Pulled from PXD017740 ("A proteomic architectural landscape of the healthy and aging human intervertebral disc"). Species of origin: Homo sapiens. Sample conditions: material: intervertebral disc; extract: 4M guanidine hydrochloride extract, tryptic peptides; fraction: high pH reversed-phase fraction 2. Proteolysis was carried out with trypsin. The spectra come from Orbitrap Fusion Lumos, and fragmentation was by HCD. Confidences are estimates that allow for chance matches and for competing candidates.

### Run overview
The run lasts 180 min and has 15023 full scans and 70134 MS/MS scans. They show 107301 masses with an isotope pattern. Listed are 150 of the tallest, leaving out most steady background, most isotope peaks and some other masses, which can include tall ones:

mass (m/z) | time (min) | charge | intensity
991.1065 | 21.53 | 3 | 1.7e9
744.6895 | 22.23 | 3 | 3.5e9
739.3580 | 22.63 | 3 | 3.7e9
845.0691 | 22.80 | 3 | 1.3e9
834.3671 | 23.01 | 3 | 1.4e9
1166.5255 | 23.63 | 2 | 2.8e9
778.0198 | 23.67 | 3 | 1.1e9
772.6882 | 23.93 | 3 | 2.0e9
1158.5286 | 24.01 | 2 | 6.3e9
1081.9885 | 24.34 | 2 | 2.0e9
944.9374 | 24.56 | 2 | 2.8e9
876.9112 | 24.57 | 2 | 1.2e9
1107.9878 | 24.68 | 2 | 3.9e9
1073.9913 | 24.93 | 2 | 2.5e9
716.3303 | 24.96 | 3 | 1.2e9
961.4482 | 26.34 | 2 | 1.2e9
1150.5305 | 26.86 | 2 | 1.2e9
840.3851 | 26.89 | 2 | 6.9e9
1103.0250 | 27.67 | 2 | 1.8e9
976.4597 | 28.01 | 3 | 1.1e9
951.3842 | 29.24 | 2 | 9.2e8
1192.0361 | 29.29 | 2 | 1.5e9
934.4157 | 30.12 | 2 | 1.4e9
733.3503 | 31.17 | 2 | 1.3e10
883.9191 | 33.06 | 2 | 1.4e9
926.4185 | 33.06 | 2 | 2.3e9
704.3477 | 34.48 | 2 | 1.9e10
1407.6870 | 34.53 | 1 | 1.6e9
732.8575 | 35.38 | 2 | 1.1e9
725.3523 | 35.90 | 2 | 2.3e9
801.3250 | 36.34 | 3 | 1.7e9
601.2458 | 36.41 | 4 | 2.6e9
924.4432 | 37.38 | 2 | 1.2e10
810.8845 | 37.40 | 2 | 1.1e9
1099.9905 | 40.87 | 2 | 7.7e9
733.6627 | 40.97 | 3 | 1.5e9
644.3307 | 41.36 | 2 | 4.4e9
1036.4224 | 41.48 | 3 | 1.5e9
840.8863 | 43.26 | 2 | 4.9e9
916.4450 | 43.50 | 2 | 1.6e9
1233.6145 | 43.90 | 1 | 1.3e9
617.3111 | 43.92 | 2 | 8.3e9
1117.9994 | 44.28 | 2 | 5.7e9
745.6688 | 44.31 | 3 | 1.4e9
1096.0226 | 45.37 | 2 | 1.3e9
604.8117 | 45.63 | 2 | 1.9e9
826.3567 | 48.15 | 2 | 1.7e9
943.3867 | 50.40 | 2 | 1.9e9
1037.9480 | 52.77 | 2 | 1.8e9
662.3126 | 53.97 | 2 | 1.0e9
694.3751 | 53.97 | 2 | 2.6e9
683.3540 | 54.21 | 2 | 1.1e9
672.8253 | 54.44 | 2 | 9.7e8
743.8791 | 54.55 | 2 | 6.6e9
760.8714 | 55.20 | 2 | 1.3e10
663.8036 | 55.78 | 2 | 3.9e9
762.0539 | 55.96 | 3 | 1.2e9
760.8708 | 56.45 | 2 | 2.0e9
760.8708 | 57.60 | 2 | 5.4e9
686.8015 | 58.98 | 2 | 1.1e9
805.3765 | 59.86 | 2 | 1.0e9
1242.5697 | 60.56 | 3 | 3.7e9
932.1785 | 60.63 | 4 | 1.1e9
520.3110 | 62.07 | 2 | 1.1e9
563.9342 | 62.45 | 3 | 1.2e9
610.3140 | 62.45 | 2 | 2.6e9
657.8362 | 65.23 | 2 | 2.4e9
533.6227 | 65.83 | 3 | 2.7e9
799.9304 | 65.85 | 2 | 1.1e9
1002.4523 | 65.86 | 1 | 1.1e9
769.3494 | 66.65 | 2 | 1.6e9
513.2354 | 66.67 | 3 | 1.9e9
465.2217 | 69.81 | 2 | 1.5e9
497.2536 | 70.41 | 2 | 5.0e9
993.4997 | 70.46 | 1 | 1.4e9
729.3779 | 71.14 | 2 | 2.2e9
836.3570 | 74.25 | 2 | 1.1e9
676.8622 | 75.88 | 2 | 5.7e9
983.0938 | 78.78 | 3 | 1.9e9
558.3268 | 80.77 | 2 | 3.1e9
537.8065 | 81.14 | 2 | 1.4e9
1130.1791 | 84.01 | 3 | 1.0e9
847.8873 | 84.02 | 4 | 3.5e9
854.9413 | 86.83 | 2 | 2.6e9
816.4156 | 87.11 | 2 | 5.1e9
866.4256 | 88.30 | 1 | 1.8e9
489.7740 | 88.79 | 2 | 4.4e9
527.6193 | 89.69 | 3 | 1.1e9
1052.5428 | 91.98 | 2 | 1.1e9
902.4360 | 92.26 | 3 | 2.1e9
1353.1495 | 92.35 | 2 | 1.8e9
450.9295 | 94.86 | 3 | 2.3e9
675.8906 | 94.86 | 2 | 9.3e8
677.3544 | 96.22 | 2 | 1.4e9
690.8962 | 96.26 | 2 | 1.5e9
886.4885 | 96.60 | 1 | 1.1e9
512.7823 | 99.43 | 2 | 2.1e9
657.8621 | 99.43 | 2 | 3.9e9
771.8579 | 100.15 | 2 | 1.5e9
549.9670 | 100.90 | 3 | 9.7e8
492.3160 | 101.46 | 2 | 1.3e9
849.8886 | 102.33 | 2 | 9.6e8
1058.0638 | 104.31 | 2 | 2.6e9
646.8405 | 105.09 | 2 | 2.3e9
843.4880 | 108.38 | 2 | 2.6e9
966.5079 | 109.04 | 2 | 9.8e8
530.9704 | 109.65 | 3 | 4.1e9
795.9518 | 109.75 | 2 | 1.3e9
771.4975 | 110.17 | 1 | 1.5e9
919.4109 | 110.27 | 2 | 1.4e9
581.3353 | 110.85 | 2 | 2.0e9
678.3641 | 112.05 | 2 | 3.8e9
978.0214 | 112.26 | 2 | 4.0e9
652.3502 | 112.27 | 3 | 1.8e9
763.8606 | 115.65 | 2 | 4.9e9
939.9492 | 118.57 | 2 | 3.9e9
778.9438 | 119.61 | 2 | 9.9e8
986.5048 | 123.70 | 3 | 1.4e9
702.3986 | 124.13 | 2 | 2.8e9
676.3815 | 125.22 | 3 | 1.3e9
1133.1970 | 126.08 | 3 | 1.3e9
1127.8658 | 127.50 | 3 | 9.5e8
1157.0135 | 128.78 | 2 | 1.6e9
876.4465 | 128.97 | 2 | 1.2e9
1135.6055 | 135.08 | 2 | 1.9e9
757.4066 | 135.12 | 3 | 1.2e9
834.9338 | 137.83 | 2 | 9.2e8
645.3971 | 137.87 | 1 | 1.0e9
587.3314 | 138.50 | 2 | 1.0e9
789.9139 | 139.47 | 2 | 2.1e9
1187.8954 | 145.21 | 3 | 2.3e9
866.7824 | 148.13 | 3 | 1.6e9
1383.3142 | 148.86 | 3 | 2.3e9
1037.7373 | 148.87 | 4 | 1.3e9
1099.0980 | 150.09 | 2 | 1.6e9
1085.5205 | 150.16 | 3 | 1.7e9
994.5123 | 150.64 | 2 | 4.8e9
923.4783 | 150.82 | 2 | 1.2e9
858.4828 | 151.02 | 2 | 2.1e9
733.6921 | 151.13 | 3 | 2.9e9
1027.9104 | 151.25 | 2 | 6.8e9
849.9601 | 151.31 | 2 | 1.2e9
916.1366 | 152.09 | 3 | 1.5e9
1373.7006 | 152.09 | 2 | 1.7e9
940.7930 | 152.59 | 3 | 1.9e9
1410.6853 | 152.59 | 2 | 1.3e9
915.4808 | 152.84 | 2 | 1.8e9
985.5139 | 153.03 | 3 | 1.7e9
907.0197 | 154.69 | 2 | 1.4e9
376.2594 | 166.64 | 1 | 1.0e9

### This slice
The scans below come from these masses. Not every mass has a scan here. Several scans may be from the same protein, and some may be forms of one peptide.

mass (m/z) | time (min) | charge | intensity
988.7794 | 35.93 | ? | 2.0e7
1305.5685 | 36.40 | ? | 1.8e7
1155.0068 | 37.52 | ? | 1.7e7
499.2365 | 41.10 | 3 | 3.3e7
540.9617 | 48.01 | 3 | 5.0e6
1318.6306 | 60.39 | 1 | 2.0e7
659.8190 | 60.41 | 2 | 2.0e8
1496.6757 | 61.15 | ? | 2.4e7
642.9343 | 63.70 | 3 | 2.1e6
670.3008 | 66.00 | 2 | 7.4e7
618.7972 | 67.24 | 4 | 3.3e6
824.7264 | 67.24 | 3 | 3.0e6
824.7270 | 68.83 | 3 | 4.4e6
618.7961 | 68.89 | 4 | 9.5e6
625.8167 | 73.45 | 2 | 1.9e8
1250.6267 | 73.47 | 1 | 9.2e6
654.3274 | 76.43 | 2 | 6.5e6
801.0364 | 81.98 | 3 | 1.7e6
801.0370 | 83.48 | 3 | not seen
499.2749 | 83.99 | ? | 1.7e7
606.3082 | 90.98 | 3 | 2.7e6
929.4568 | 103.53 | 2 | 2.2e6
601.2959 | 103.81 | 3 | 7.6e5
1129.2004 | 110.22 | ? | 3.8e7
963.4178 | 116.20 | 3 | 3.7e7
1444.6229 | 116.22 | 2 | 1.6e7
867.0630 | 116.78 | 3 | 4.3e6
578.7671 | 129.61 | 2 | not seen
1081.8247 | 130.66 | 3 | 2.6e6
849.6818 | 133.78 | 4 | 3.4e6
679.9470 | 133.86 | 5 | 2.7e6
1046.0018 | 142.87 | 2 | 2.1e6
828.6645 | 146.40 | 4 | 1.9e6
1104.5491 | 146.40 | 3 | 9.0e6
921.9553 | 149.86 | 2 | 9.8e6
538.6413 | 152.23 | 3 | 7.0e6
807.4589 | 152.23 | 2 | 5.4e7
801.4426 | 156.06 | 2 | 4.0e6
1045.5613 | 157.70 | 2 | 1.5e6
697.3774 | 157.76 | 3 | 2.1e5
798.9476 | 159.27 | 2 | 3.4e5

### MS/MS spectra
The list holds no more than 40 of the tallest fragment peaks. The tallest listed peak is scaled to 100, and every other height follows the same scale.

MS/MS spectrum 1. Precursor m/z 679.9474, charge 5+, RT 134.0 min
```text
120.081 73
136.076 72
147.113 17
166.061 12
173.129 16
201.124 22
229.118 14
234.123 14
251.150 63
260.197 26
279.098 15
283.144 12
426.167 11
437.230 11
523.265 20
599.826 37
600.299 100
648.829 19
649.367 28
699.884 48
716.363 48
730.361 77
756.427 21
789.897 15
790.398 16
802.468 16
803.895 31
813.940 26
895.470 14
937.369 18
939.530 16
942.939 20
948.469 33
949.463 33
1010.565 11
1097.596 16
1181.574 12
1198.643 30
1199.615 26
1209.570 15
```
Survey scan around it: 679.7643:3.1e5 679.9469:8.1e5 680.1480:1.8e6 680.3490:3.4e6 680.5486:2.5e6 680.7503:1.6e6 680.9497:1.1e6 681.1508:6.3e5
Peak identities: no assignments
Top candidate: unknown

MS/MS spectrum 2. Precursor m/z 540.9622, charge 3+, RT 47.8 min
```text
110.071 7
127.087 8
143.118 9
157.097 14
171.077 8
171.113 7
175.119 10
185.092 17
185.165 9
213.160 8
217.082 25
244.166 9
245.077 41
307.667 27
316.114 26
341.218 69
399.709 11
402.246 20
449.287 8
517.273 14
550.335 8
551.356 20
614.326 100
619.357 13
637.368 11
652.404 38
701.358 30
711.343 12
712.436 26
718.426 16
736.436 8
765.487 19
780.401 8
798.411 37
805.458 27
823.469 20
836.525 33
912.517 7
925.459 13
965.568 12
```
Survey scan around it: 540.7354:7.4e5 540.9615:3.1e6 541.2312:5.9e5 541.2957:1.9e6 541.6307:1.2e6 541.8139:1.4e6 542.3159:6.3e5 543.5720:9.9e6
Peak identities:
110.07 → immonium H
157.10 → internal-SP-28
175.12 → y1
185.09 → internal-SP
185.17 → a2
213.16 → b2
307.67 → y5(2+)
399.71 → y7(2+)
402.25 → y3
449.29 → b4
517.27 → y4
550.34 → b5
614.33 → y5
619.36 → b6-18
637.37 → b6
701.36 → y6
718.43 → b7-18
736.44 → b7
780.40 → y7-18
798.41 → y7
805.46 → b8-18
823.47 → b8
Top candidate: VLVHTSVSPSPDNLR
Certainty: confident
Alternatives: n/a
From: Chordin-like protein 2 (CHRDL2, Q6WN34)

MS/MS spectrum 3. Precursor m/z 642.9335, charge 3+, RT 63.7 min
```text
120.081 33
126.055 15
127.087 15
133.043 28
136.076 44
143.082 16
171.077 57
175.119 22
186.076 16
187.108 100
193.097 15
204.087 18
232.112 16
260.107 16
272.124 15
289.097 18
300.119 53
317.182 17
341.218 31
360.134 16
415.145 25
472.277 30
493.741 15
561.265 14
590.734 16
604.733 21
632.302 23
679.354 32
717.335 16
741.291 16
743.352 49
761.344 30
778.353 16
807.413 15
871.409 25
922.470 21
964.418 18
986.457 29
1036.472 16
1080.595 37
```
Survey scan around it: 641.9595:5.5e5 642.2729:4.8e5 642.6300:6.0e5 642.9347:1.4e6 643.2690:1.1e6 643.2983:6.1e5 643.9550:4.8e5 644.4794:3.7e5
Peak identities:
133.04 → immonium C(cam)
187.11 → a2
Top candidate: DVC(cam)QAIDHGC(cam)EHIC(cam)VN
Certainty: possible
Alternatives: n/a
From: Matrilin-2 (MATN2, O00339), if the peptide is right

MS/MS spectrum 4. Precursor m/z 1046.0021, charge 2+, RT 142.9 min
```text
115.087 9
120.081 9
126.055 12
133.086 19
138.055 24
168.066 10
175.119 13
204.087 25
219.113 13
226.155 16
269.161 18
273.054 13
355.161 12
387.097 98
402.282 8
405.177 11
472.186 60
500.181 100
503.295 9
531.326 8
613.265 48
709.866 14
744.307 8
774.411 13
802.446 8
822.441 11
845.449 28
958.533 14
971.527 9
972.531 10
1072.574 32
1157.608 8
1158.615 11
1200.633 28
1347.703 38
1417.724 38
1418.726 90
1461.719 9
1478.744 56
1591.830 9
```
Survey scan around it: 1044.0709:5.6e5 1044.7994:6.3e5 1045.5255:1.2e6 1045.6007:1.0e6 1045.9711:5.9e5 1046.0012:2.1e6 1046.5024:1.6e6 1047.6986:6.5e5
Peak identities:
120.08 → immonium F
273.05 → b2
387.10 → b3
402.28 → y3
472.19 → a4
500.18 → b4
531.33 → y4
613.27 → b5
744.31 → b6
774.41 → y6
845.45 → y7
958.53 → y8
1072.57 → y9
1200.63 → y10
1347.70 → y11
1461.72 → y12-17
1478.74 → y12
1591.83 → y13
Top candidate: C(pyrocam)ENLIMFQNLANEEVRK
Certainty: likely
Alternatives: n/a
From: Matrilin-2 (MATN2, O00339), if the peptide is right

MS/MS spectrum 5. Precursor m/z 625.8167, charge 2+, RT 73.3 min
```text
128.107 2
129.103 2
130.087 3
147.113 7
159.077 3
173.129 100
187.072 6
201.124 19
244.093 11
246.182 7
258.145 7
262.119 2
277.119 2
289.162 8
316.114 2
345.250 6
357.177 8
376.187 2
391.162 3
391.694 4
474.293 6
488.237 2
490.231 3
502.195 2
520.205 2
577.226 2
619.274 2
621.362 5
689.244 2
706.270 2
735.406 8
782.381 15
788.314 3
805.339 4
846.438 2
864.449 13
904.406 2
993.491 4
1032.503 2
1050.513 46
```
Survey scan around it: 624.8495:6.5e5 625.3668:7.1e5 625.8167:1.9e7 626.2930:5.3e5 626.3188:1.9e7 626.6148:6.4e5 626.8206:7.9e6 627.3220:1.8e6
Peak identities:
129.10 → y1-18
130.09 → y1-17
147.11 → y1
159.08 → internal-GE-28
173.13 → a2
187.07 → internal-GE
201.12 → b2
244.09 → internal-EN
246.18 → y2
258.15 → b3
262.12 → internal-NF
277.12 → internal-FE
316.11 → internal-GEE
345.25 → y3
376.19 → internal-FEV
391.16 → internal-ENF
474.29 → y4
490.23 → internal-NFEV
520.21 → internal-EENF
621.36 → y5
735.41 → y6
846.44 → y7-18
864.45 → y7
993.49 → y8
1032.50 → y9-18
1050.51 → y9
Top candidate: SLGEENFEVVK
Certainty: confident
Alternatives: n/a
From: Matrilin-2 (MATN2, O00339)

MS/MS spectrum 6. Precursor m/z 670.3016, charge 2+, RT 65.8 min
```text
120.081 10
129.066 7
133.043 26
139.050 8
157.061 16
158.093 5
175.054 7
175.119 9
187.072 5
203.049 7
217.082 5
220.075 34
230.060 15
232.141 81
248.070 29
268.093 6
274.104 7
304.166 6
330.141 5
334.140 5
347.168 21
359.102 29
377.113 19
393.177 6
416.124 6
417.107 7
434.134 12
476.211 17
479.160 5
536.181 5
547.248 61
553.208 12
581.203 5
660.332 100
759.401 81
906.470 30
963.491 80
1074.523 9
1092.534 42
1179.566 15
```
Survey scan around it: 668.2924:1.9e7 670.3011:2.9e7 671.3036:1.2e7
Peak identities:
120.08 → immonium F
133.04 → a1
158.09 → y1-17
175.12 → y1
187.07 → internal-EG
217.08 → internal-SE
220.08 → a2
230.06 → b2-18
232.14 → y2
248.07 → b2
274.10 → internal-SEG
304.17 → internal-GFV
330.14 → y3-17
334.14 → internal-EGF
347.17 → y3
359.10 → b3-18
377.11 → b3
416.12 → b4-18
434.13 → b4
476.21 → y4
547.25 → y5
553.21 → a5
581.20 → b5
660.33 → y6
759.40 → y7
906.47 → y8
963.49 → y9
1074.52 → y10-18
1092.53 → y10
1179.57 → y11
Top candidate: C(cam)SEGFVLAEDGR
Certainty: confident
Alternatives: n/a
From: Matrilin-2 (MATN2, O00339)

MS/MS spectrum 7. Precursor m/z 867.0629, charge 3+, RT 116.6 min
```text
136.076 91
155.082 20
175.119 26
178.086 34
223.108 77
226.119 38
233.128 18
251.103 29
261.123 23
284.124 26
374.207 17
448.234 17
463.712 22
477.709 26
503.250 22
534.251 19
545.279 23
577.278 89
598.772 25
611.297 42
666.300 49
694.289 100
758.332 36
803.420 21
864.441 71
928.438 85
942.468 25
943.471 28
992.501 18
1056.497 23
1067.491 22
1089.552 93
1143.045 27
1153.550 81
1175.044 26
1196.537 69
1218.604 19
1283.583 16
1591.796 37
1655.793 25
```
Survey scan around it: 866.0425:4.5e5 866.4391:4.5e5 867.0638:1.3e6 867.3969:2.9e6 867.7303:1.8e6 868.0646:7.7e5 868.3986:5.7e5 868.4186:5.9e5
Peak identities:
136.08 → immonium Y
155.08 → internal-PG
175.12 → y1
223.11 → a2
226.12 → internal-PQ
233.13 → internal-PY-28
251.10 → b2
261.12 → internal-PY
284.12 → internal-PGE
374.21 → internal-PYL
448.23 → y3
503.25 → internal-PYLE
545.28 → y9-64(2+)
577.28 → y9(2+)
611.30 → y4
758.33 → y5
864.44 → y7-64
928.44 → y7
992.50 → y8-64
1056.50 → y8
1089.55 → y9-64
1143.05 → y19-64(2+)
1153.55 → y9
1175.04 → y19(2+)
1591.80 → y13-64
1655.79 → y13
Top candidate: YSPGESWHPYLEPQGLM(ox)YC(cam)LR
Certainty: probable
Alternatives: n/a
From: Chordin-like protein 2 (CHRDL2, Q6WN34)

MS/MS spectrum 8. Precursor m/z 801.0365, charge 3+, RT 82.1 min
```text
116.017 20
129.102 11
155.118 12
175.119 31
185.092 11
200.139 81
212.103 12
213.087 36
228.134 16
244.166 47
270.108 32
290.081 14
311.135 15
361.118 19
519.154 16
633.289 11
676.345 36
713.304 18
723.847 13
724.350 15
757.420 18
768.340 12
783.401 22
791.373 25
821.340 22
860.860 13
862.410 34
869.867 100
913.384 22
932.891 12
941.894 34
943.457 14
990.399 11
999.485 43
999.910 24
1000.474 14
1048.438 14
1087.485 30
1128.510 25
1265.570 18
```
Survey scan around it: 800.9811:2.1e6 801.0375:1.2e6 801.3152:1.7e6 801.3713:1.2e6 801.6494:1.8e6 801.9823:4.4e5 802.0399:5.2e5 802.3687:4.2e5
Peak identities: no assignments
Top candidate: no reliable match

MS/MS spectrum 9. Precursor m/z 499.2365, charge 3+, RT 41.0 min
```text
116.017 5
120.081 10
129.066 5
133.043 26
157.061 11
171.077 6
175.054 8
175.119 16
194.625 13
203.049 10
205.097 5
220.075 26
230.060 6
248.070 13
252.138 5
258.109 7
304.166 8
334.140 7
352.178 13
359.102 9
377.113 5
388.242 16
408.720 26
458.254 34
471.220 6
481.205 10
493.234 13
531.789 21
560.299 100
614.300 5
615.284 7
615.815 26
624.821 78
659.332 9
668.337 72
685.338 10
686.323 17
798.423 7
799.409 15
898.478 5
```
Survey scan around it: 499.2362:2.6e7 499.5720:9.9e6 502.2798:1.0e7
Relative to scan 6, the neutral mass is about 156.10 Da heavier. Shared peaks include scan 6's b2, b3 and y1. Shifted by that mass: scan 6's y2 to 388.24 (y3 here).
Peak identities:
120.08 → immonium F
133.04 → a1
175.12 → y1
194.63 → y3(2+)
205.10 → internal-GF
220.08 → a2
230.06 → b2-18
248.07 → b2
252.14 → y4(2+)
304.17 → internal-GFV
334.14 → internal-EGF
352.18 → y6(2+)
359.10 → b3-18
377.11 → b3
388.24 → y3
408.72 → y7(2+)
458.25 → y8(2+)
493.23 → parent-18(3+)
531.79 → y9(2+)
560.30 → y10(2+)
614.30 → y5-18
615.28 → y5-17
615.82 → y11-18(2+)
624.82 → y11(2+)
659.33 → y12-18(2+)
668.34 → y12(2+)
685.34 → y6-18
686.32 → y6-17
798.42 → y7-18
799.41 → y7-17
898.48 → y8-17
Top candidate: C(cam)SEGFVLAEDGRR
Certainty: confident
Alternatives: n/a
From: Matrilin-2 (MATN2, O00339)

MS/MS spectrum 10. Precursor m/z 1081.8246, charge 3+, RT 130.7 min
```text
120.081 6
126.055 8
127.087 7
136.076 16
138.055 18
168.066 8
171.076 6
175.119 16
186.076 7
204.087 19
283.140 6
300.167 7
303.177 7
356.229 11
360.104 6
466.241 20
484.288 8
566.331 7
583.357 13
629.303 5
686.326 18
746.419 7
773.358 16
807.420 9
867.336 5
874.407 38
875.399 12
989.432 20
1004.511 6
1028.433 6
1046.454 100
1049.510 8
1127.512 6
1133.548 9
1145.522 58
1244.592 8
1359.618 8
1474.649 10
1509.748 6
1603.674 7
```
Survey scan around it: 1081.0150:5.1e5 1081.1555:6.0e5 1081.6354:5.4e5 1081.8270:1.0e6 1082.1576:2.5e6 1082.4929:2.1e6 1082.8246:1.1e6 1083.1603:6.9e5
Peak identities:
136.08 → immonium Y
175.12 → y1
300.17 → internal-K(carb)Q
303.18 → y2
356.23 → b3
360.10 → internal-EDD
466.24 → y3
484.29 → b4
566.33 → b5-17
583.36 → b5
629.30 → y4
686.33 → y5
746.42 → b6
773.36 → y6
874.41 → y7
989.43 → y8
1004.51 → b8
1046.45 → y9
1127.51 → y10-18
1133.55 → b9
1145.52 → y10
1244.59 → y11
1359.62 → y12
1474.65 → y13
1603.67 → y14
Top candidate: AIK(carb)QVYEEEYGSSLEDDVVGDTSGYYQR
Certainty: likely
Alternatives: (carb)-AIKQVYEEEYGSSLEDDVVGDTSGYYQR - unlikely
From: Annexin A5 (ANXA5, P08758)

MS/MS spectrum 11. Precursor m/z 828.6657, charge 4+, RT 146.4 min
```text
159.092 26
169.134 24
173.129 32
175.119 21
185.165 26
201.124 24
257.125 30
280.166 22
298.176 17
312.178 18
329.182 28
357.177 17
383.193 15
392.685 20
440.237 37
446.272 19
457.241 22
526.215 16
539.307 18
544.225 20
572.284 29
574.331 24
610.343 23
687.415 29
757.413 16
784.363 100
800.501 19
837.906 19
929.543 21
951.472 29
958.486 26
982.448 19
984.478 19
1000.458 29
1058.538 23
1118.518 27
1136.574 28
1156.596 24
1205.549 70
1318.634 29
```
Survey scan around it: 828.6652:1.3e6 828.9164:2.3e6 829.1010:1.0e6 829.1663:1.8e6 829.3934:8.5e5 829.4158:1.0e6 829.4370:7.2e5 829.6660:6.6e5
Peak identities:
173.13 → a2
175.12 → y1
201.12 → b2
257.13 → internal-QQ
280.17 → internal-PVT-18
298.18 → internal-PVT
312.18 → y2
329.18 → b3
357.18 → internal-IQD
440.24 → y3
457.24 → b4
539.31 → y4
544.23 → internal-PTESE
610.34 → y5
757.41 → y6
837.91 → y14(2+)
951.47 → y16(2+)
958.49 → y8
982.45 → b9-18
1000.46 → b9
1058.54 → y18(2+)
1118.52 → y9
1156.60 → y20(2+)
1205.55 → y10
1318.63 → y11
Top candidate: TVQQPTESEPVTINIQDLLSC(cam)SNFAVQHR
Certainty: confident
Alternatives: n/a
From: Matrilin-2 (MATN2, O00339)

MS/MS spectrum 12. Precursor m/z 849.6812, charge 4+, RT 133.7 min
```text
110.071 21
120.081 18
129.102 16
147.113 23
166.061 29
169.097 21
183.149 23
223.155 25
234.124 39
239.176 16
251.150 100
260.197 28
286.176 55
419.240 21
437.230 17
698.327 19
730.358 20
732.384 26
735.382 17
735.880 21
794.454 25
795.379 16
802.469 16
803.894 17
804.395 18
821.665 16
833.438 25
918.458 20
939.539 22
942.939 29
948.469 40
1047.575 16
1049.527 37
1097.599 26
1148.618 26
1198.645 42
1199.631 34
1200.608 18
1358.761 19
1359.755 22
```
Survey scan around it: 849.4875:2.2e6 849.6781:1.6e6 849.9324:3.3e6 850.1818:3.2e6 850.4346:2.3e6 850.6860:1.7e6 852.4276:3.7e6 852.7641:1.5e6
Peak identities: no assignments
Top candidate: unknown

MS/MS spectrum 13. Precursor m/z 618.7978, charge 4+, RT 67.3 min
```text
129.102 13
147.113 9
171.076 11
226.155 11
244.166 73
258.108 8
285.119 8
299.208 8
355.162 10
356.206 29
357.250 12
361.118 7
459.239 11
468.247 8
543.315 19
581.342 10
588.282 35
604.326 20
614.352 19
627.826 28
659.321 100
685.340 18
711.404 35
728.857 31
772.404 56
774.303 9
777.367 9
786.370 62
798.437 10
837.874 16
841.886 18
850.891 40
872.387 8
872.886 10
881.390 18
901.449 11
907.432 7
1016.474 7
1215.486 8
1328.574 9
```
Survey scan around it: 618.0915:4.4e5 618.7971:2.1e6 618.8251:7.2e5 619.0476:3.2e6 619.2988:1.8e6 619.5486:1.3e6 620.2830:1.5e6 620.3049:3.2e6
Peak identities:
129.10 → y1-18
147.11 → y1
226.16 → y2-18
244.17 → y2
258.11 → internal-AGE
299.21 → b3
355.16 → internal-PAGE
356.21 → y7(2+)
357.25 → y3
361.12 → internal-C(cam)EA
459.24 → b4
468.25 → internal-PAGEL
543.32 → y5
588.28 → b5
614.35 → y6
627.83 → y12(2+)
659.32 → b6
685.34 → y13(2+)
711.40 → y7
728.86 → y14(2+)
772.40 → b7
777.37 → y15-18(2+)
786.37 → y15(2+)
798.44 → y8
837.87 → b15(2+)
841.89 → y16-18(2+)
850.89 → y16(2+)
872.39 → b16-18(2+)
872.89 → b16-18(2+) iso1
881.39 → b16(2+)
901.45 → b8
907.43 → y17(2+)
1016.47 → b9
Top candidate: KGIC(cam)EALEDSDGRQDSPAGELPK
Certainty: confident
Alternatives: n/a
From: Matrilin-2 (MATN2, O00339)

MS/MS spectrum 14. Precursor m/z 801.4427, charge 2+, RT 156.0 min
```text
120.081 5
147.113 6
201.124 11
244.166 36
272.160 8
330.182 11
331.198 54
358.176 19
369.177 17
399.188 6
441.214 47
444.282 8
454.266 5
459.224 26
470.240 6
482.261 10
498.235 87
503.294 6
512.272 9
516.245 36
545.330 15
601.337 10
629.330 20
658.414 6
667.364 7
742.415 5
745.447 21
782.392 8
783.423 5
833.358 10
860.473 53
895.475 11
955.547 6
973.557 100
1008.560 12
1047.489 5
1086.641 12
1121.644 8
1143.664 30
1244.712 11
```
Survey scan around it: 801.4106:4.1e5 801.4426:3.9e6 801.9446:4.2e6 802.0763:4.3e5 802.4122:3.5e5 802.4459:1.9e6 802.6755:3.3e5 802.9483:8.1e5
Peak identities:
120.08 → immonium F
147.11 → y1
201.12 → internal-VT
244.17 → y2
272.16 → internal-TGI
330.18 → a3
331.20 → y3
358.18 → b3
441.21 → b4-18
444.28 → y4
459.22 → b4
498.24 → b5-18
516.25 → b5
545.33 → y5
601.34 → a6
629.33 → b6
658.41 → y6
742.42 → b7
745.45 → y7
860.47 → y8
955.55 → y9-18
973.56 → y9
1086.64 → y10
1143.66 → y11
1244.71 → y12
Top candidate: (pyro)-QFVTGIIDSLTISPK
Certainty: confident
Alternatives: n/a
From: Matrilin-2 (MATN2, O00339)

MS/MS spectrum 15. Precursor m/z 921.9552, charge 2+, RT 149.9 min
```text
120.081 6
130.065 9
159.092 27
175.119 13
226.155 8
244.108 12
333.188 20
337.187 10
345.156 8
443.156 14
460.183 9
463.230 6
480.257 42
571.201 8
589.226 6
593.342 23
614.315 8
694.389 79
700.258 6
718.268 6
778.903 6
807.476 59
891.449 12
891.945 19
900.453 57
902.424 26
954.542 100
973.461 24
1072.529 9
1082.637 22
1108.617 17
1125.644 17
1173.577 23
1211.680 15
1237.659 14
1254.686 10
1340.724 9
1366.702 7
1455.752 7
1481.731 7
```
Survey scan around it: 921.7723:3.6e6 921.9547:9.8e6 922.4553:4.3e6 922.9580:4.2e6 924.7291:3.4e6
Peak identities:
120.08 → immonium F
159.09 → immonium W
175.12 → y1
244.11 → b2
333.19 → y3
345.16 → b3
460.18 → b4
463.23 → y4-17
480.26 → y4
589.23 → b5
593.34 → y5
694.39 → y6
700.26 → b6-18
718.27 → b6
807.48 → y7
954.54 → y8
1108.62 → y9-17
1125.64 → y9
1237.66 → y10-17
1254.69 → y10
1366.70 → y11-17
1481.73 → y12-17
Top candidate: WGTDEEK(carb)FITIFGTR
Certainty: probable
Alternatives: n/a
From: Annexin A5 (ANXA5, P08758)

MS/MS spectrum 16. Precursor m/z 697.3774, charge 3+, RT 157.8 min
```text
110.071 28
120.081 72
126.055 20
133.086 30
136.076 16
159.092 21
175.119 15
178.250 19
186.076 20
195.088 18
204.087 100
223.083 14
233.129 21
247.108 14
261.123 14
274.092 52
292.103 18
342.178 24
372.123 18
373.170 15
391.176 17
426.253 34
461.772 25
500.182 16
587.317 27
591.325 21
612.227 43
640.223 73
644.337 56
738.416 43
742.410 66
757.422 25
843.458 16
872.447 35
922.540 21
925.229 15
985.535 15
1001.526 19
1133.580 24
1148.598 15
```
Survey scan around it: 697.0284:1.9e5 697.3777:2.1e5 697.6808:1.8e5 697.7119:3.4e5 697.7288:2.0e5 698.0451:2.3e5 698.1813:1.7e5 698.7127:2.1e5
Peak identities:
120.08 → immonium F
175.12 → y1
587.32 → y5
644.34 → y6
757.42 → y7
872.45 → y8
985.54 → y9
Top candidate: EFIVDILQFLDIGPDVTR
Certainty: probable
Alternatives: n/a
From: Matrilin-2 (MATN2, O00339)

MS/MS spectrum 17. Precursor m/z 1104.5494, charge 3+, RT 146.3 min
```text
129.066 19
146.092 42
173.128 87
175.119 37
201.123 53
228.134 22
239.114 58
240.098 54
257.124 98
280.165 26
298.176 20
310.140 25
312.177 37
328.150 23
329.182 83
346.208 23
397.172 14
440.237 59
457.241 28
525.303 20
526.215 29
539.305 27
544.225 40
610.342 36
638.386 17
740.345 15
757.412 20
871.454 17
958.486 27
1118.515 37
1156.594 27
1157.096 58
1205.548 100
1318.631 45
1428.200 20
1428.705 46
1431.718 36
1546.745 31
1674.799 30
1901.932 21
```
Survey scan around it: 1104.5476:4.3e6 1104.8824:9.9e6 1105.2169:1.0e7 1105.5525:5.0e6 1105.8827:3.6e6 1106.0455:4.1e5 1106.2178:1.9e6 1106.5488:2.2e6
The same neutral mass as scan 11, in a different charge state and at about the same time. Recurring here: that scan's y4, y5, y6, y8, y9, y10, y11 and y20(2+).
Peak identities:
173.13 → a2
175.12 → y1
201.12 → b2
228.13 → internal-VQ
257.12 → internal-QQ
280.17 → internal-PVT-18
298.18 → internal-PVT
310.14 → internal-PTE-18
312.18 → y2
328.15 → internal-PTE
329.18 → b3
440.24 → y3
457.24 → b4
525.30 → internal-PVTIN
539.31 → y4
544.23 → internal-PTESE
610.34 → y5
638.39 → internal-PVTINI
757.41 → y6
871.45 → y7
958.49 → y8
1118.52 → y9
1156.59 → y20(2+)
1157.10 → y20(2+) iso1
1205.55 → y10
1318.63 → y11
1428.20 → y25(2+)
1428.71 → y25(2+) iso1
1431.72 → y12
1546.75 → y13
1674.80 → y14
1901.93 → y16
Top candidate: TVQQPTESEPVTINIQDLLSC(cam)SNFAVQHR
Certainty: confident
Alternatives: n/a
From: Matrilin-2 (MATN2, O00339)

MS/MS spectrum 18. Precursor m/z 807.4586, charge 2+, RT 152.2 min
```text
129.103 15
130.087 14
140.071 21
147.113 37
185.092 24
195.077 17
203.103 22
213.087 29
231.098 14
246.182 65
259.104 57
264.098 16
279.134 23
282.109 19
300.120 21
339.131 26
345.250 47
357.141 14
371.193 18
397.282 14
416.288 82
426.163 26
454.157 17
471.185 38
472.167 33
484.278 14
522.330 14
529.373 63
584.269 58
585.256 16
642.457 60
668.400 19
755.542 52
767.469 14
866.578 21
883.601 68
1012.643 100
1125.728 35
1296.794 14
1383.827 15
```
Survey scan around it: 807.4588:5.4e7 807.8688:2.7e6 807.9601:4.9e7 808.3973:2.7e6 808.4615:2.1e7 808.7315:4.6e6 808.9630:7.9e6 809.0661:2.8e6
Peak identities:
129.10 → y1-18
130.09 → y1-17
147.11 → y1
203.10 → a2
213.09 → b2-18
231.10 → b2
246.18 → y2
259.10 → internal-SGN
300.12 → b3-18
345.25 → y3
357.14 → b4-18
371.19 → internal-LEQ
397.28 → internal-LLAV
416.29 → y4
471.19 → b5-18
472.17 → b5-17
484.28 → internal-LEQL
529.37 → y5
584.27 → b6-18
585.26 → b6-17
642.46 → y6
755.54 → y7
866.58 → y8-17
883.60 → y8
1012.64 → y9
1125.73 → y10
1296.79 → y12
1383.83 → y13
Top candidate: ETSGNLEQLLLAVVK
Certainty: confident
Alternatives: n/a
From: Annexin A5 (ANXA5, P08758)

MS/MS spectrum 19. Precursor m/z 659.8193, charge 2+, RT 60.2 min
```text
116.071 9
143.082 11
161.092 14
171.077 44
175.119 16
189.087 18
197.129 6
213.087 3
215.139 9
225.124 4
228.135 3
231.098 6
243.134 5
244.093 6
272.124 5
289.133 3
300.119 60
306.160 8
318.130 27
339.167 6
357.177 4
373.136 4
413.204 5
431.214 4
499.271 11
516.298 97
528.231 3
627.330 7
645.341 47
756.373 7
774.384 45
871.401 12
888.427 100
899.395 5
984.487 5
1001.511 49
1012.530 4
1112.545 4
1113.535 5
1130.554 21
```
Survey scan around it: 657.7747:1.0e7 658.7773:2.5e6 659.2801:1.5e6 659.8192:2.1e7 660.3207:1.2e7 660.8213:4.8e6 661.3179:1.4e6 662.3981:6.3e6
Peak identities:
161.09 → a2
171.08 → b2-18
175.12 → y1
189.09 → b2
213.09 → internal-TE-18
215.14 → internal-EL-28
225.12 → internal-EL-18
228.14 → internal-LN
231.10 → internal-TE
243.13 → internal-EL
244.09 → internal-NE
289.13 → y2-17
300.12 → b3-18
306.16 → y2
318.13 → b3
339.17 → internal-ELN-18
357.18 → internal-ELN
373.14 → internal-NEE
413.20 → b4-18
431.21 → b4
499.27 → y4-17
516.30 → y4
528.23 → b5-17
627.33 → y5-18
645.34 → y5
756.37 → y6-18
774.38 → y6
871.40 → y7-17
888.43 → y7
984.49 → y8-17
1001.51 → y8
1112.55 → y9-18
1113.54 → y9-17
1130.55 → y9
Top candidate: STELNEEPLMR
Certainty: confident
Alternatives: n/a
From: Collagen alpha-3(VI) chain (COL6A3, P12111)

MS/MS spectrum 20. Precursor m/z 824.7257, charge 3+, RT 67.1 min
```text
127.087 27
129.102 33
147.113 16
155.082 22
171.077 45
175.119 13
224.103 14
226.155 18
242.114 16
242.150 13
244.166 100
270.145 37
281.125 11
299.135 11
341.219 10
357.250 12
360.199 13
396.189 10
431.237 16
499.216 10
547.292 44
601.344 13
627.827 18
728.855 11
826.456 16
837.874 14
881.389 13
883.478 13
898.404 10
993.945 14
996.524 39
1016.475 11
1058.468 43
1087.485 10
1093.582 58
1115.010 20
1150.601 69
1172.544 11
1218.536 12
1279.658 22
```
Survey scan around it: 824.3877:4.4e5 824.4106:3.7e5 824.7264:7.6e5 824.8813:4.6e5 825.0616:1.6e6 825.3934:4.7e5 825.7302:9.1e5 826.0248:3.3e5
Same neutral mass as scan 13, at another charge and at about the same time. The peaks in common include scan 13's b9, b15(2+), b16(2+), y1, y2, y3, y12(2+) and y14(2+).
Peak identities:
129.10 → y1-18
147.11 → y1
226.16 → y2-18
244.17 → y2
357.25 → y3
627.83 → y12(2+)
728.86 → y14(2+)
837.87 → b15(2+)
881.39 → b16(2+)
993.95 → b19(2+)
1016.48 → b9
1058.47 → b20(2+)
1087.49 → y20(2+)
1115.01 → b21(2+)
1172.54 → y22(2+)
1218.54 → b11
Top candidate: KGIC(cam)EALEDSDGRQDSPAGELPK
Certainty: probable
Alternatives: n/a
From: Matrilin-2 (MATN2, O00339)

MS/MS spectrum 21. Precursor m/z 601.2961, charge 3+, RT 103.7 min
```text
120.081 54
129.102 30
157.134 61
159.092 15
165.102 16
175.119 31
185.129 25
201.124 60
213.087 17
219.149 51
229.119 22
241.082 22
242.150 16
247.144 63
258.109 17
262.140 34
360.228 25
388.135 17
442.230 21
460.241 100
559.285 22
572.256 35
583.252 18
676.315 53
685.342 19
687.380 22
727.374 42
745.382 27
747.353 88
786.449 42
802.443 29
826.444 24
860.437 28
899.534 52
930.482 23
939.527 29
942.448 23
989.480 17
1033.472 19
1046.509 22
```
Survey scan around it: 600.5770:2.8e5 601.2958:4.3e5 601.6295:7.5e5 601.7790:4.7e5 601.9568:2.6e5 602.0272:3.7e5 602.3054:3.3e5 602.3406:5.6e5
Peak identities:
129.10 → y1-18
157.13 → a2
185.13 → b2
262.14 → y2
388.14 → internal-EEE
442.23 → y4-18
460.24 → y4
572.26 → b5
676.32 → y6
685.34 → b6
747.35 → y7
860.44 → y8
942.45 → b8
989.48 → y9
Top candidate: AIEEELQEIASEPTN(deam)K
Certainty: confident
Alternatives: n/a
From: Matrilin-2 (MATN2, O00339)

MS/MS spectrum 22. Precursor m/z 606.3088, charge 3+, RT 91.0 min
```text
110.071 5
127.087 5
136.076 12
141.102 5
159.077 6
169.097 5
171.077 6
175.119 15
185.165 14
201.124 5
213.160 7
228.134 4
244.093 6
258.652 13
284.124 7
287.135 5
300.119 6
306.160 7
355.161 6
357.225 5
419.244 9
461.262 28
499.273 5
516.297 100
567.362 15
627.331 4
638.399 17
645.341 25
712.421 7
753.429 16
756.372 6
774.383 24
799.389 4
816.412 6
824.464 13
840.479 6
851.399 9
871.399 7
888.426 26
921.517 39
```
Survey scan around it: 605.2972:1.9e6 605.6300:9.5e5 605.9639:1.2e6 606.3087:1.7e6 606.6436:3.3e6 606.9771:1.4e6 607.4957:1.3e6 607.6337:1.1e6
Compared with scan 19, this peptide measures about 498.28 Da heavier. Recurring here: that scan's y1, y2, y4, y5, y6 and y7. Moved by the same mass: that scan's b3 to 816.41 (b7 here).
Peak identities:
175.12 → y1
185.17 → a2
213.16 → b2
228.13 → internal-LN
244.09 → internal-NE
258.65 → y4(2+)
287.14 → internal-DK(carb)
306.16 → y2
419.24 → y3
499.27 → y4-17
516.30 → y4
627.33 → y5-18
645.34 → y5
774.38 → y6
799.39 → b7-17
816.41 → b7
871.40 → y7-17
888.43 → y7
Top candidate: LVDK(carb)STELNEEPLMR
Certainty: likely
Alternatives: (carb)-LVDKSTELNEEPLMR - unlikely
From: Collagen alpha-3(VI) chain (COL6A3, P12111)

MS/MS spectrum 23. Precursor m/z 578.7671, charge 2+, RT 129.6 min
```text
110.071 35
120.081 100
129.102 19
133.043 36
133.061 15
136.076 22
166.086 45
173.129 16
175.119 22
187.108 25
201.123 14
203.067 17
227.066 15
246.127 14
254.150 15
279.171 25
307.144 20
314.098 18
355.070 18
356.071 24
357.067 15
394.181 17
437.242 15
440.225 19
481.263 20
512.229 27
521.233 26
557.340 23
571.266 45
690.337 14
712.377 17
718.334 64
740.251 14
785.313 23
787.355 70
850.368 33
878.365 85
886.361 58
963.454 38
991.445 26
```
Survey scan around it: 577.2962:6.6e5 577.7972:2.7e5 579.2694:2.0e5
Peak identities:
120.08 → immonium F
133.04 → immonium C(cam)
166.09 → y1
279.17 → y2
440.23 → b4
571.27 → b5
690.34 → a6
718.33 → b6
850.37 → a7
878.37 → b7
963.45 → a8
991.45 → b8
Top candidate: ARPDMFC(cam)LF
Certainty: confident
Alternatives: n/a
From: Chordin-like protein 2 (CHRDL2, Q6WN34)

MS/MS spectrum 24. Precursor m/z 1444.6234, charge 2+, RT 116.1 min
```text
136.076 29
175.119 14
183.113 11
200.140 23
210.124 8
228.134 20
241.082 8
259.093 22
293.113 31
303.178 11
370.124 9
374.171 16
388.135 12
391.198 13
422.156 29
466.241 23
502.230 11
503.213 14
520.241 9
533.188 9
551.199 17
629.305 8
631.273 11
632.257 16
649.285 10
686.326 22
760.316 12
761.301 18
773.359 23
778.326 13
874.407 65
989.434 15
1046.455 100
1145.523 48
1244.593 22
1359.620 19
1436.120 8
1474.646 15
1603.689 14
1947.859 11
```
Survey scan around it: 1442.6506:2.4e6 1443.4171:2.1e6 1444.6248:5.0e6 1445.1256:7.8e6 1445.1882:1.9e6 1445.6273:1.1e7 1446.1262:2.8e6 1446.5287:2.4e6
Peak identities:
136.08 → immonium Y
175.12 → y1
200.14 → a2
210.12 → b2-18
228.13 → b2
241.08 → internal-EE-18
259.09 → internal-EE
293.11 → internal-YE
303.18 → y2
370.12 → internal-EEE-18
374.17 → b3-17
388.14 → internal-EEE
391.20 → b3
422.16 → internal-YEE
466.24 → y3
502.23 → b4-18
503.21 → b4-17
520.24 → b4
551.20 → internal-YEEE
629.31 → y4
631.27 → b5-18
632.26 → b5-17
649.29 → b5
686.33 → y5
760.32 → b6-18
761.30 → b6-17
773.36 → y6
778.33 → b6
874.41 → y7
989.43 → y8
1046.46 → y9
1145.52 → y10
1244.59 → y11
1359.62 → y12
1436.12 → parent-17(2+)
1474.65 → y13
1603.69 → y14
1947.86 → y18
Top candidate: QVYEEEYGSSLEDDVVGDTSGYYQR
Certainty: confident
Alternatives: n/a
From: Annexin A5 (ANXA5, P08758)

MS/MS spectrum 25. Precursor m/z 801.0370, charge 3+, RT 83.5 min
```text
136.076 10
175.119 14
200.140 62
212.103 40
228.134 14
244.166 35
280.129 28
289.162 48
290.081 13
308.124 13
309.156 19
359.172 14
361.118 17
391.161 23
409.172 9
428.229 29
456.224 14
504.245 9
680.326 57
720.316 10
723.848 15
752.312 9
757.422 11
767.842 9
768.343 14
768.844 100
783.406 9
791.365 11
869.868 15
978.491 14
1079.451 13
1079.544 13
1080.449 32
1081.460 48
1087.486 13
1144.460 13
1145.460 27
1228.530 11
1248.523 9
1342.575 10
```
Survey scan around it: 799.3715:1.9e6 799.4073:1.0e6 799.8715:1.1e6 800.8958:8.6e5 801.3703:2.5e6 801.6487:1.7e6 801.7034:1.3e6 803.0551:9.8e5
Peak identities: no assignments
Top candidate: unknown

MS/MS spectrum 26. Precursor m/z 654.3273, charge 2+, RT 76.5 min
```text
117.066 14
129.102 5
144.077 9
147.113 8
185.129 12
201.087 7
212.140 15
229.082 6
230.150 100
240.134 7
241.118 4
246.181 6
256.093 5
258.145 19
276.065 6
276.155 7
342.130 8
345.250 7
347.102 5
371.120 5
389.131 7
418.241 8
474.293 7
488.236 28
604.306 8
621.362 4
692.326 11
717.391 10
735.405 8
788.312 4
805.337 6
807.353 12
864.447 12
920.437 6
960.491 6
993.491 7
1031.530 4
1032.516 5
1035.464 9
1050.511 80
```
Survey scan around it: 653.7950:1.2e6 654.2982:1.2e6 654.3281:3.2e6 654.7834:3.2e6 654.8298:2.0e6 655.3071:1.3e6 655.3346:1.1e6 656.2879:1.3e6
Peak identities:
117.07 → a1
129.10 → y1-18
147.11 → y1
230.15 → a2
240.13 → b2-18
246.18 → y2
258.15 → b2
345.25 → y3
474.29 → y4
621.36 → y5
717.39 → y6-18
735.41 → y6
864.45 → y7
993.49 → y8
1050.51 → y9
Top candidate: (cam)-SLGEENFEVVK
Certainty: possible
Alternatives: n/a
From: Matrilin-2 (MATN2, O00339), if the peptide is right

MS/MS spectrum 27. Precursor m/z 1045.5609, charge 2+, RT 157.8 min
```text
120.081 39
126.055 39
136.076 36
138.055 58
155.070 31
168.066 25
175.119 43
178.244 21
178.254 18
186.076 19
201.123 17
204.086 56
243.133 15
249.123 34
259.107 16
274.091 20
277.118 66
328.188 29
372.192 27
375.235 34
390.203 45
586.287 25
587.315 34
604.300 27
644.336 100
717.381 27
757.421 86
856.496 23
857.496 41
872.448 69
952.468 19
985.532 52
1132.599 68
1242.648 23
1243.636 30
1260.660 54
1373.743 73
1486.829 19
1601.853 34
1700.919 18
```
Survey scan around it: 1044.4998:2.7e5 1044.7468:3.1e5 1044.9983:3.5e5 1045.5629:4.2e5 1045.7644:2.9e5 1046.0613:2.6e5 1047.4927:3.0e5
The same neutral mass as scan 16, in a different charge state and at about the same time. Shared peaks include that scan's y1, y5, y6, y7, y8 and y9.
Peak identities:
120.08 → immonium F
175.12 → y1
201.12 → internal-VT
249.12 → a2
259.11 → b2-18
277.12 → b2
328.19 → internal-IVD
372.19 → b3-18
375.24 → y3
390.20 → b3
586.29 → b5-18
587.32 → y5
604.30 → b5
644.34 → y6
717.38 → b6
757.42 → y7
872.45 → y8
985.53 → y9
1132.60 → y10
1242.65 → y11-18
1243.64 → y11-17
1260.66 → y11
1373.74 → y12
1486.83 → y13
1601.85 → y14
1700.92 → y15
Top candidate: EFIVDILQFLDIGPDVTR
Certainty: confident
Alternatives: n/a
From: Matrilin-2 (MATN2, O00339)

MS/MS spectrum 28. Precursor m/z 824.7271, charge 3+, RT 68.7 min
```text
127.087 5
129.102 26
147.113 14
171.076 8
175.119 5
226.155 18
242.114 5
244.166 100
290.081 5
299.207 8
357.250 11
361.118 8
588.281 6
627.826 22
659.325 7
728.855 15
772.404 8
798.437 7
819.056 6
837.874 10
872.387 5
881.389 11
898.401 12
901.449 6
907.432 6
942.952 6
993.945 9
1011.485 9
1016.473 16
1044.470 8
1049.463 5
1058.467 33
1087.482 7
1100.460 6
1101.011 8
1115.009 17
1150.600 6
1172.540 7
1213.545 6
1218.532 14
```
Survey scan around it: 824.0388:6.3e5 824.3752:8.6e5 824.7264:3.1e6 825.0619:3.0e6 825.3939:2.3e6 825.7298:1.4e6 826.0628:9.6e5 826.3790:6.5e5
Same neutral mass as scan 13, at another charge. Shared peaks include scan 13's b16(2+), y1, y2, y3, y8, y12(2+), y14(2+) and y17(2+).
Peak identities:
129.10 → y1-18
147.11 → y1
226.16 → y2-18
244.17 → y2
290.08 → internal-C(cam)E
299.21 → b3
357.25 → y3
361.12 → internal-C(cam)EA
588.28 → b5
627.83 → y12(2+)
659.33 → b6
728.86 → y14(2+)
772.40 → b7
798.44 → y8
819.06 → parent-17(3+)
837.87 → b15(2+)
872.39 → b16-18(2+)
881.39 → b16(2+)
901.45 → b8
907.43 → y17(2+)
942.95 → y18(2+)
993.95 → b19(2+)
1016.47 → b9
1049.46 → b20-18(2+)
1058.47 → b20(2+)
1087.48 → y20(2+)
1115.01 → b21(2+)
1172.54 → y22(2+)
1218.53 → b11
Top candidate: KGIC(cam)EALEDSDGRQDSPAGELPK
Certainty: confident
Alternatives: n/a
From: Matrilin-2 (MATN2, O00339)

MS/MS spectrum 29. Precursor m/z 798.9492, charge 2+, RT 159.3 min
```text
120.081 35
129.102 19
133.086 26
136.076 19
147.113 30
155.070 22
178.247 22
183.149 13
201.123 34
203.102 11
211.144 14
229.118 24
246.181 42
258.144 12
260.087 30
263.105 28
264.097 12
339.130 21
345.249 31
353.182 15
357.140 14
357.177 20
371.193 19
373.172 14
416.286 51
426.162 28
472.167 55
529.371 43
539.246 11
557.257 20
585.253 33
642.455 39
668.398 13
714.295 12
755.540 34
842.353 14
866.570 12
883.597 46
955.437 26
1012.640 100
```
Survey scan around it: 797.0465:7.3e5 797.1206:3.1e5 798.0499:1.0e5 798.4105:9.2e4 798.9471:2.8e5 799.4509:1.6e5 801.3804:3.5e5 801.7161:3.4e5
Against scan 18, the neutral mass is about 17.02 Da lighter. The peaks in common include scan 18's y2, y3, y4, y5, y6, y7, y8 and y9.
Peak identities:
129.10 → y1-18
147.11 → y1
203.10 → a2
246.18 → y2
345.25 → y3
353.18 → internal-LEQ-18
357.14 → b4-18
371.19 → internal-LEQ
416.29 → y4
472.17 → b5
529.37 → y5
557.26 → a6
585.25 → b6
642.46 → y6
714.30 → b7
755.54 → y7
842.35 → b8
866.57 → y8-17
883.60 → y8
955.44 → b9
1012.64 → y9
Top candidate: ETSGN(-nh3)LEQLLLAVVK
Certainty: likely
Alternatives: n/a
From: Annexin A5 (ANXA5, P08758), if the peptide is right

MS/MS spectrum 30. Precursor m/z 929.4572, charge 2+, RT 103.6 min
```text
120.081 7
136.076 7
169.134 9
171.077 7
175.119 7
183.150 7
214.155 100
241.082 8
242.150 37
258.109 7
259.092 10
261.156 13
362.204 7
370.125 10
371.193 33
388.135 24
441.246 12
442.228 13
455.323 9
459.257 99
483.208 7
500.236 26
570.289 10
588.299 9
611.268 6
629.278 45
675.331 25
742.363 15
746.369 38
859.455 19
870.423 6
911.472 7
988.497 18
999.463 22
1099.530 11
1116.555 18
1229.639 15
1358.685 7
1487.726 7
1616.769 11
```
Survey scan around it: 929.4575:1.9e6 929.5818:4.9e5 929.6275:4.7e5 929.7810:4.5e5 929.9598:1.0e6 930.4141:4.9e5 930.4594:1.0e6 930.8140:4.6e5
Peak identities:
214.16 → a2
241.08 → internal-EE-18
242.15 → b2
258.11 → internal-QE
259.09 → internal-EE
261.16 → y2
362.20 → y3
370.13 → internal-EEE-18
371.19 → b3
388.14 → internal-EEE
441.25 → y4-18
442.23 → y4-17
459.26 → y4
500.24 → b4
570.29 → y5-18
588.30 → y5
611.27 → b5-18
629.28 → b5
675.33 → y6
742.36 → b6
746.37 → y7
859.46 → y8
870.42 → b7
988.50 → y9
999.46 → b8
1099.53 → y10-17
1116.56 → y10
1229.64 → y11
1358.69 → y12
1487.73 → y13
1616.77 → y14
Top candidate: (cam)-AIEEELQEIASEPTNK
Certainty: likely
Alternatives: n/a
From: Matrilin-2 (MATN2, O00339), if the peptide is right

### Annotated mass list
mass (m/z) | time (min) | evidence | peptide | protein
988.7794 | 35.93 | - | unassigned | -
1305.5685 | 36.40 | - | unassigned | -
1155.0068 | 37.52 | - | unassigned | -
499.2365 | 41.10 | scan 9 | C(cam)SEGFVLAEDGRR | MATN2
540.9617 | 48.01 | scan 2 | VLVHTSVSPSPDNLR | CHRDL2
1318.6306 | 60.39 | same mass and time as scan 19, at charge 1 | STELNEEPLMR | COL6A3
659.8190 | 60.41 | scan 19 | STELNEEPLMR | COL6A3
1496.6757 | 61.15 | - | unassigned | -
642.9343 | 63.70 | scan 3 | DVC(cam)QAIDHGC(cam)EHIC(cam)VN (uncertain) | MATN2, if the peptide is right
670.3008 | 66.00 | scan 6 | C(cam)SEGFVLAEDGR | MATN2
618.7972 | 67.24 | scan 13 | KGIC(cam)EALEDSDGRQDSPAGELPK | MATN2
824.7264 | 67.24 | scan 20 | KGIC(cam)EALEDSDGRQDSPAGELPK | MATN2
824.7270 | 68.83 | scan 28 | KGIC(cam)EALEDSDGRQDSPAGELPK | MATN2
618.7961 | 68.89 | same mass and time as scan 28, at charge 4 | KGIC(cam)EALEDSDGRQDSPAGELPK | MATN2
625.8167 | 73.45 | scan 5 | SLGEENFEVVK | MATN2
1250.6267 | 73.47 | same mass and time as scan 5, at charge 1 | SLGEENFEVVK | MATN2
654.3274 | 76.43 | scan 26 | (cam)-SLGEENFEVVK (only a guess) | MATN2, if the peptide is right
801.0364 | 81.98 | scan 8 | unassigned | -
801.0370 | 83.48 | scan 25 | unassigned | -
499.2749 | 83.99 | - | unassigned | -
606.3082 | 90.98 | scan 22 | LVDK(carb)STELNEEPLMR (site uncertain) | COL6A3
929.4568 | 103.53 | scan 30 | (cam)-AIEEELQEIASEPTNK (uncertain) | MATN2, if the peptide is right
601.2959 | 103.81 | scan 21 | AIEEELQEIASEPTN(deam)K | MATN2
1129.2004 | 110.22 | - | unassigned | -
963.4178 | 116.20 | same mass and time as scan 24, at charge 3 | QVYEEEYGSSLEDDVVGDTSGYYQR | ANXA5
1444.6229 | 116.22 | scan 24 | QVYEEEYGSSLEDDVVGDTSGYYQR | ANXA5
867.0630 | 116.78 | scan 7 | YSPGESWHPYLEPQGLM(ox)YC(cam)LR | CHRDL2
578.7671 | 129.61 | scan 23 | ARPDMFC(cam)LF | CHRDL2
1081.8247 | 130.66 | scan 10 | AIK(carb)QVYEEEYGSSLEDDVVGDTSGYYQR (site uncertain) | ANXA5
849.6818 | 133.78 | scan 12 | unassigned | -
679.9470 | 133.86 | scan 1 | unassigned | -
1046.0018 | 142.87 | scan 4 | C(pyrocam)ENLIMFQNLANEEVRK (uncertain) | MATN2, if the peptide is right
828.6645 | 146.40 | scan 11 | TVQQPTESEPVTINIQDLLSC(cam)SNFAVQHR | MATN2
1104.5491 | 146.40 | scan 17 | TVQQPTESEPVTINIQDLLSC(cam)SNFAVQHR | MATN2
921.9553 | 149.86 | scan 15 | WGTDEEK(carb)FITIFGTR | ANXA5
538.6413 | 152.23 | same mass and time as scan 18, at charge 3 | ETSGNLEQLLLAVVK | ANXA5
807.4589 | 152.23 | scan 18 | ETSGNLEQLLLAVVK | ANXA5
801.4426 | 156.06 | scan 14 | (pyro)-QFVTGIIDSLTISPK | MATN2
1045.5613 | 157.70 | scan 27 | EFIVDILQFLDIGPDVTR | MATN2
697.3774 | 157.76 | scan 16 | EFIVDILQFLDIGPDVTR | MATN2
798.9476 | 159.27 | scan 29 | ETSGN(-nh3)LEQLLLAVVK (uncertain) | ANXA5, if the peptide is right

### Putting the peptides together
- Scans 2, 7 and 23: 3 peptides of Chordin-like protein 2 (CHRDL2, Q6WN34). These scans cover residues 27-35, 40-60 and 338-352 of its 429 residues.
- Scans 5, 6, 9, 11, 13, 14, 16, 17, 20, 21, 27 and 28: 8 peptides of Matrilin-2 (MATN2, O00339). These scans cover residues 78-95, 633-645, 665-690, 797-812 and 832-883 of its 956 residues. Scans 3, 4, 26 and 30 may belong here too.
- Scans 10, 15, 18 and 24: 4 peptides of Annexin A5 (ANXA5, P08758). These scans cover residues 124-151, 187-201 and 228-242 of its 320 residues. Scan 29 may belong here too.
- Scans 19 and 22: 2 peptides of Collagen alpha-3(VI) chain (COL6A3, P12111). These scans cover residues 2797-2811 of its 3177 residues.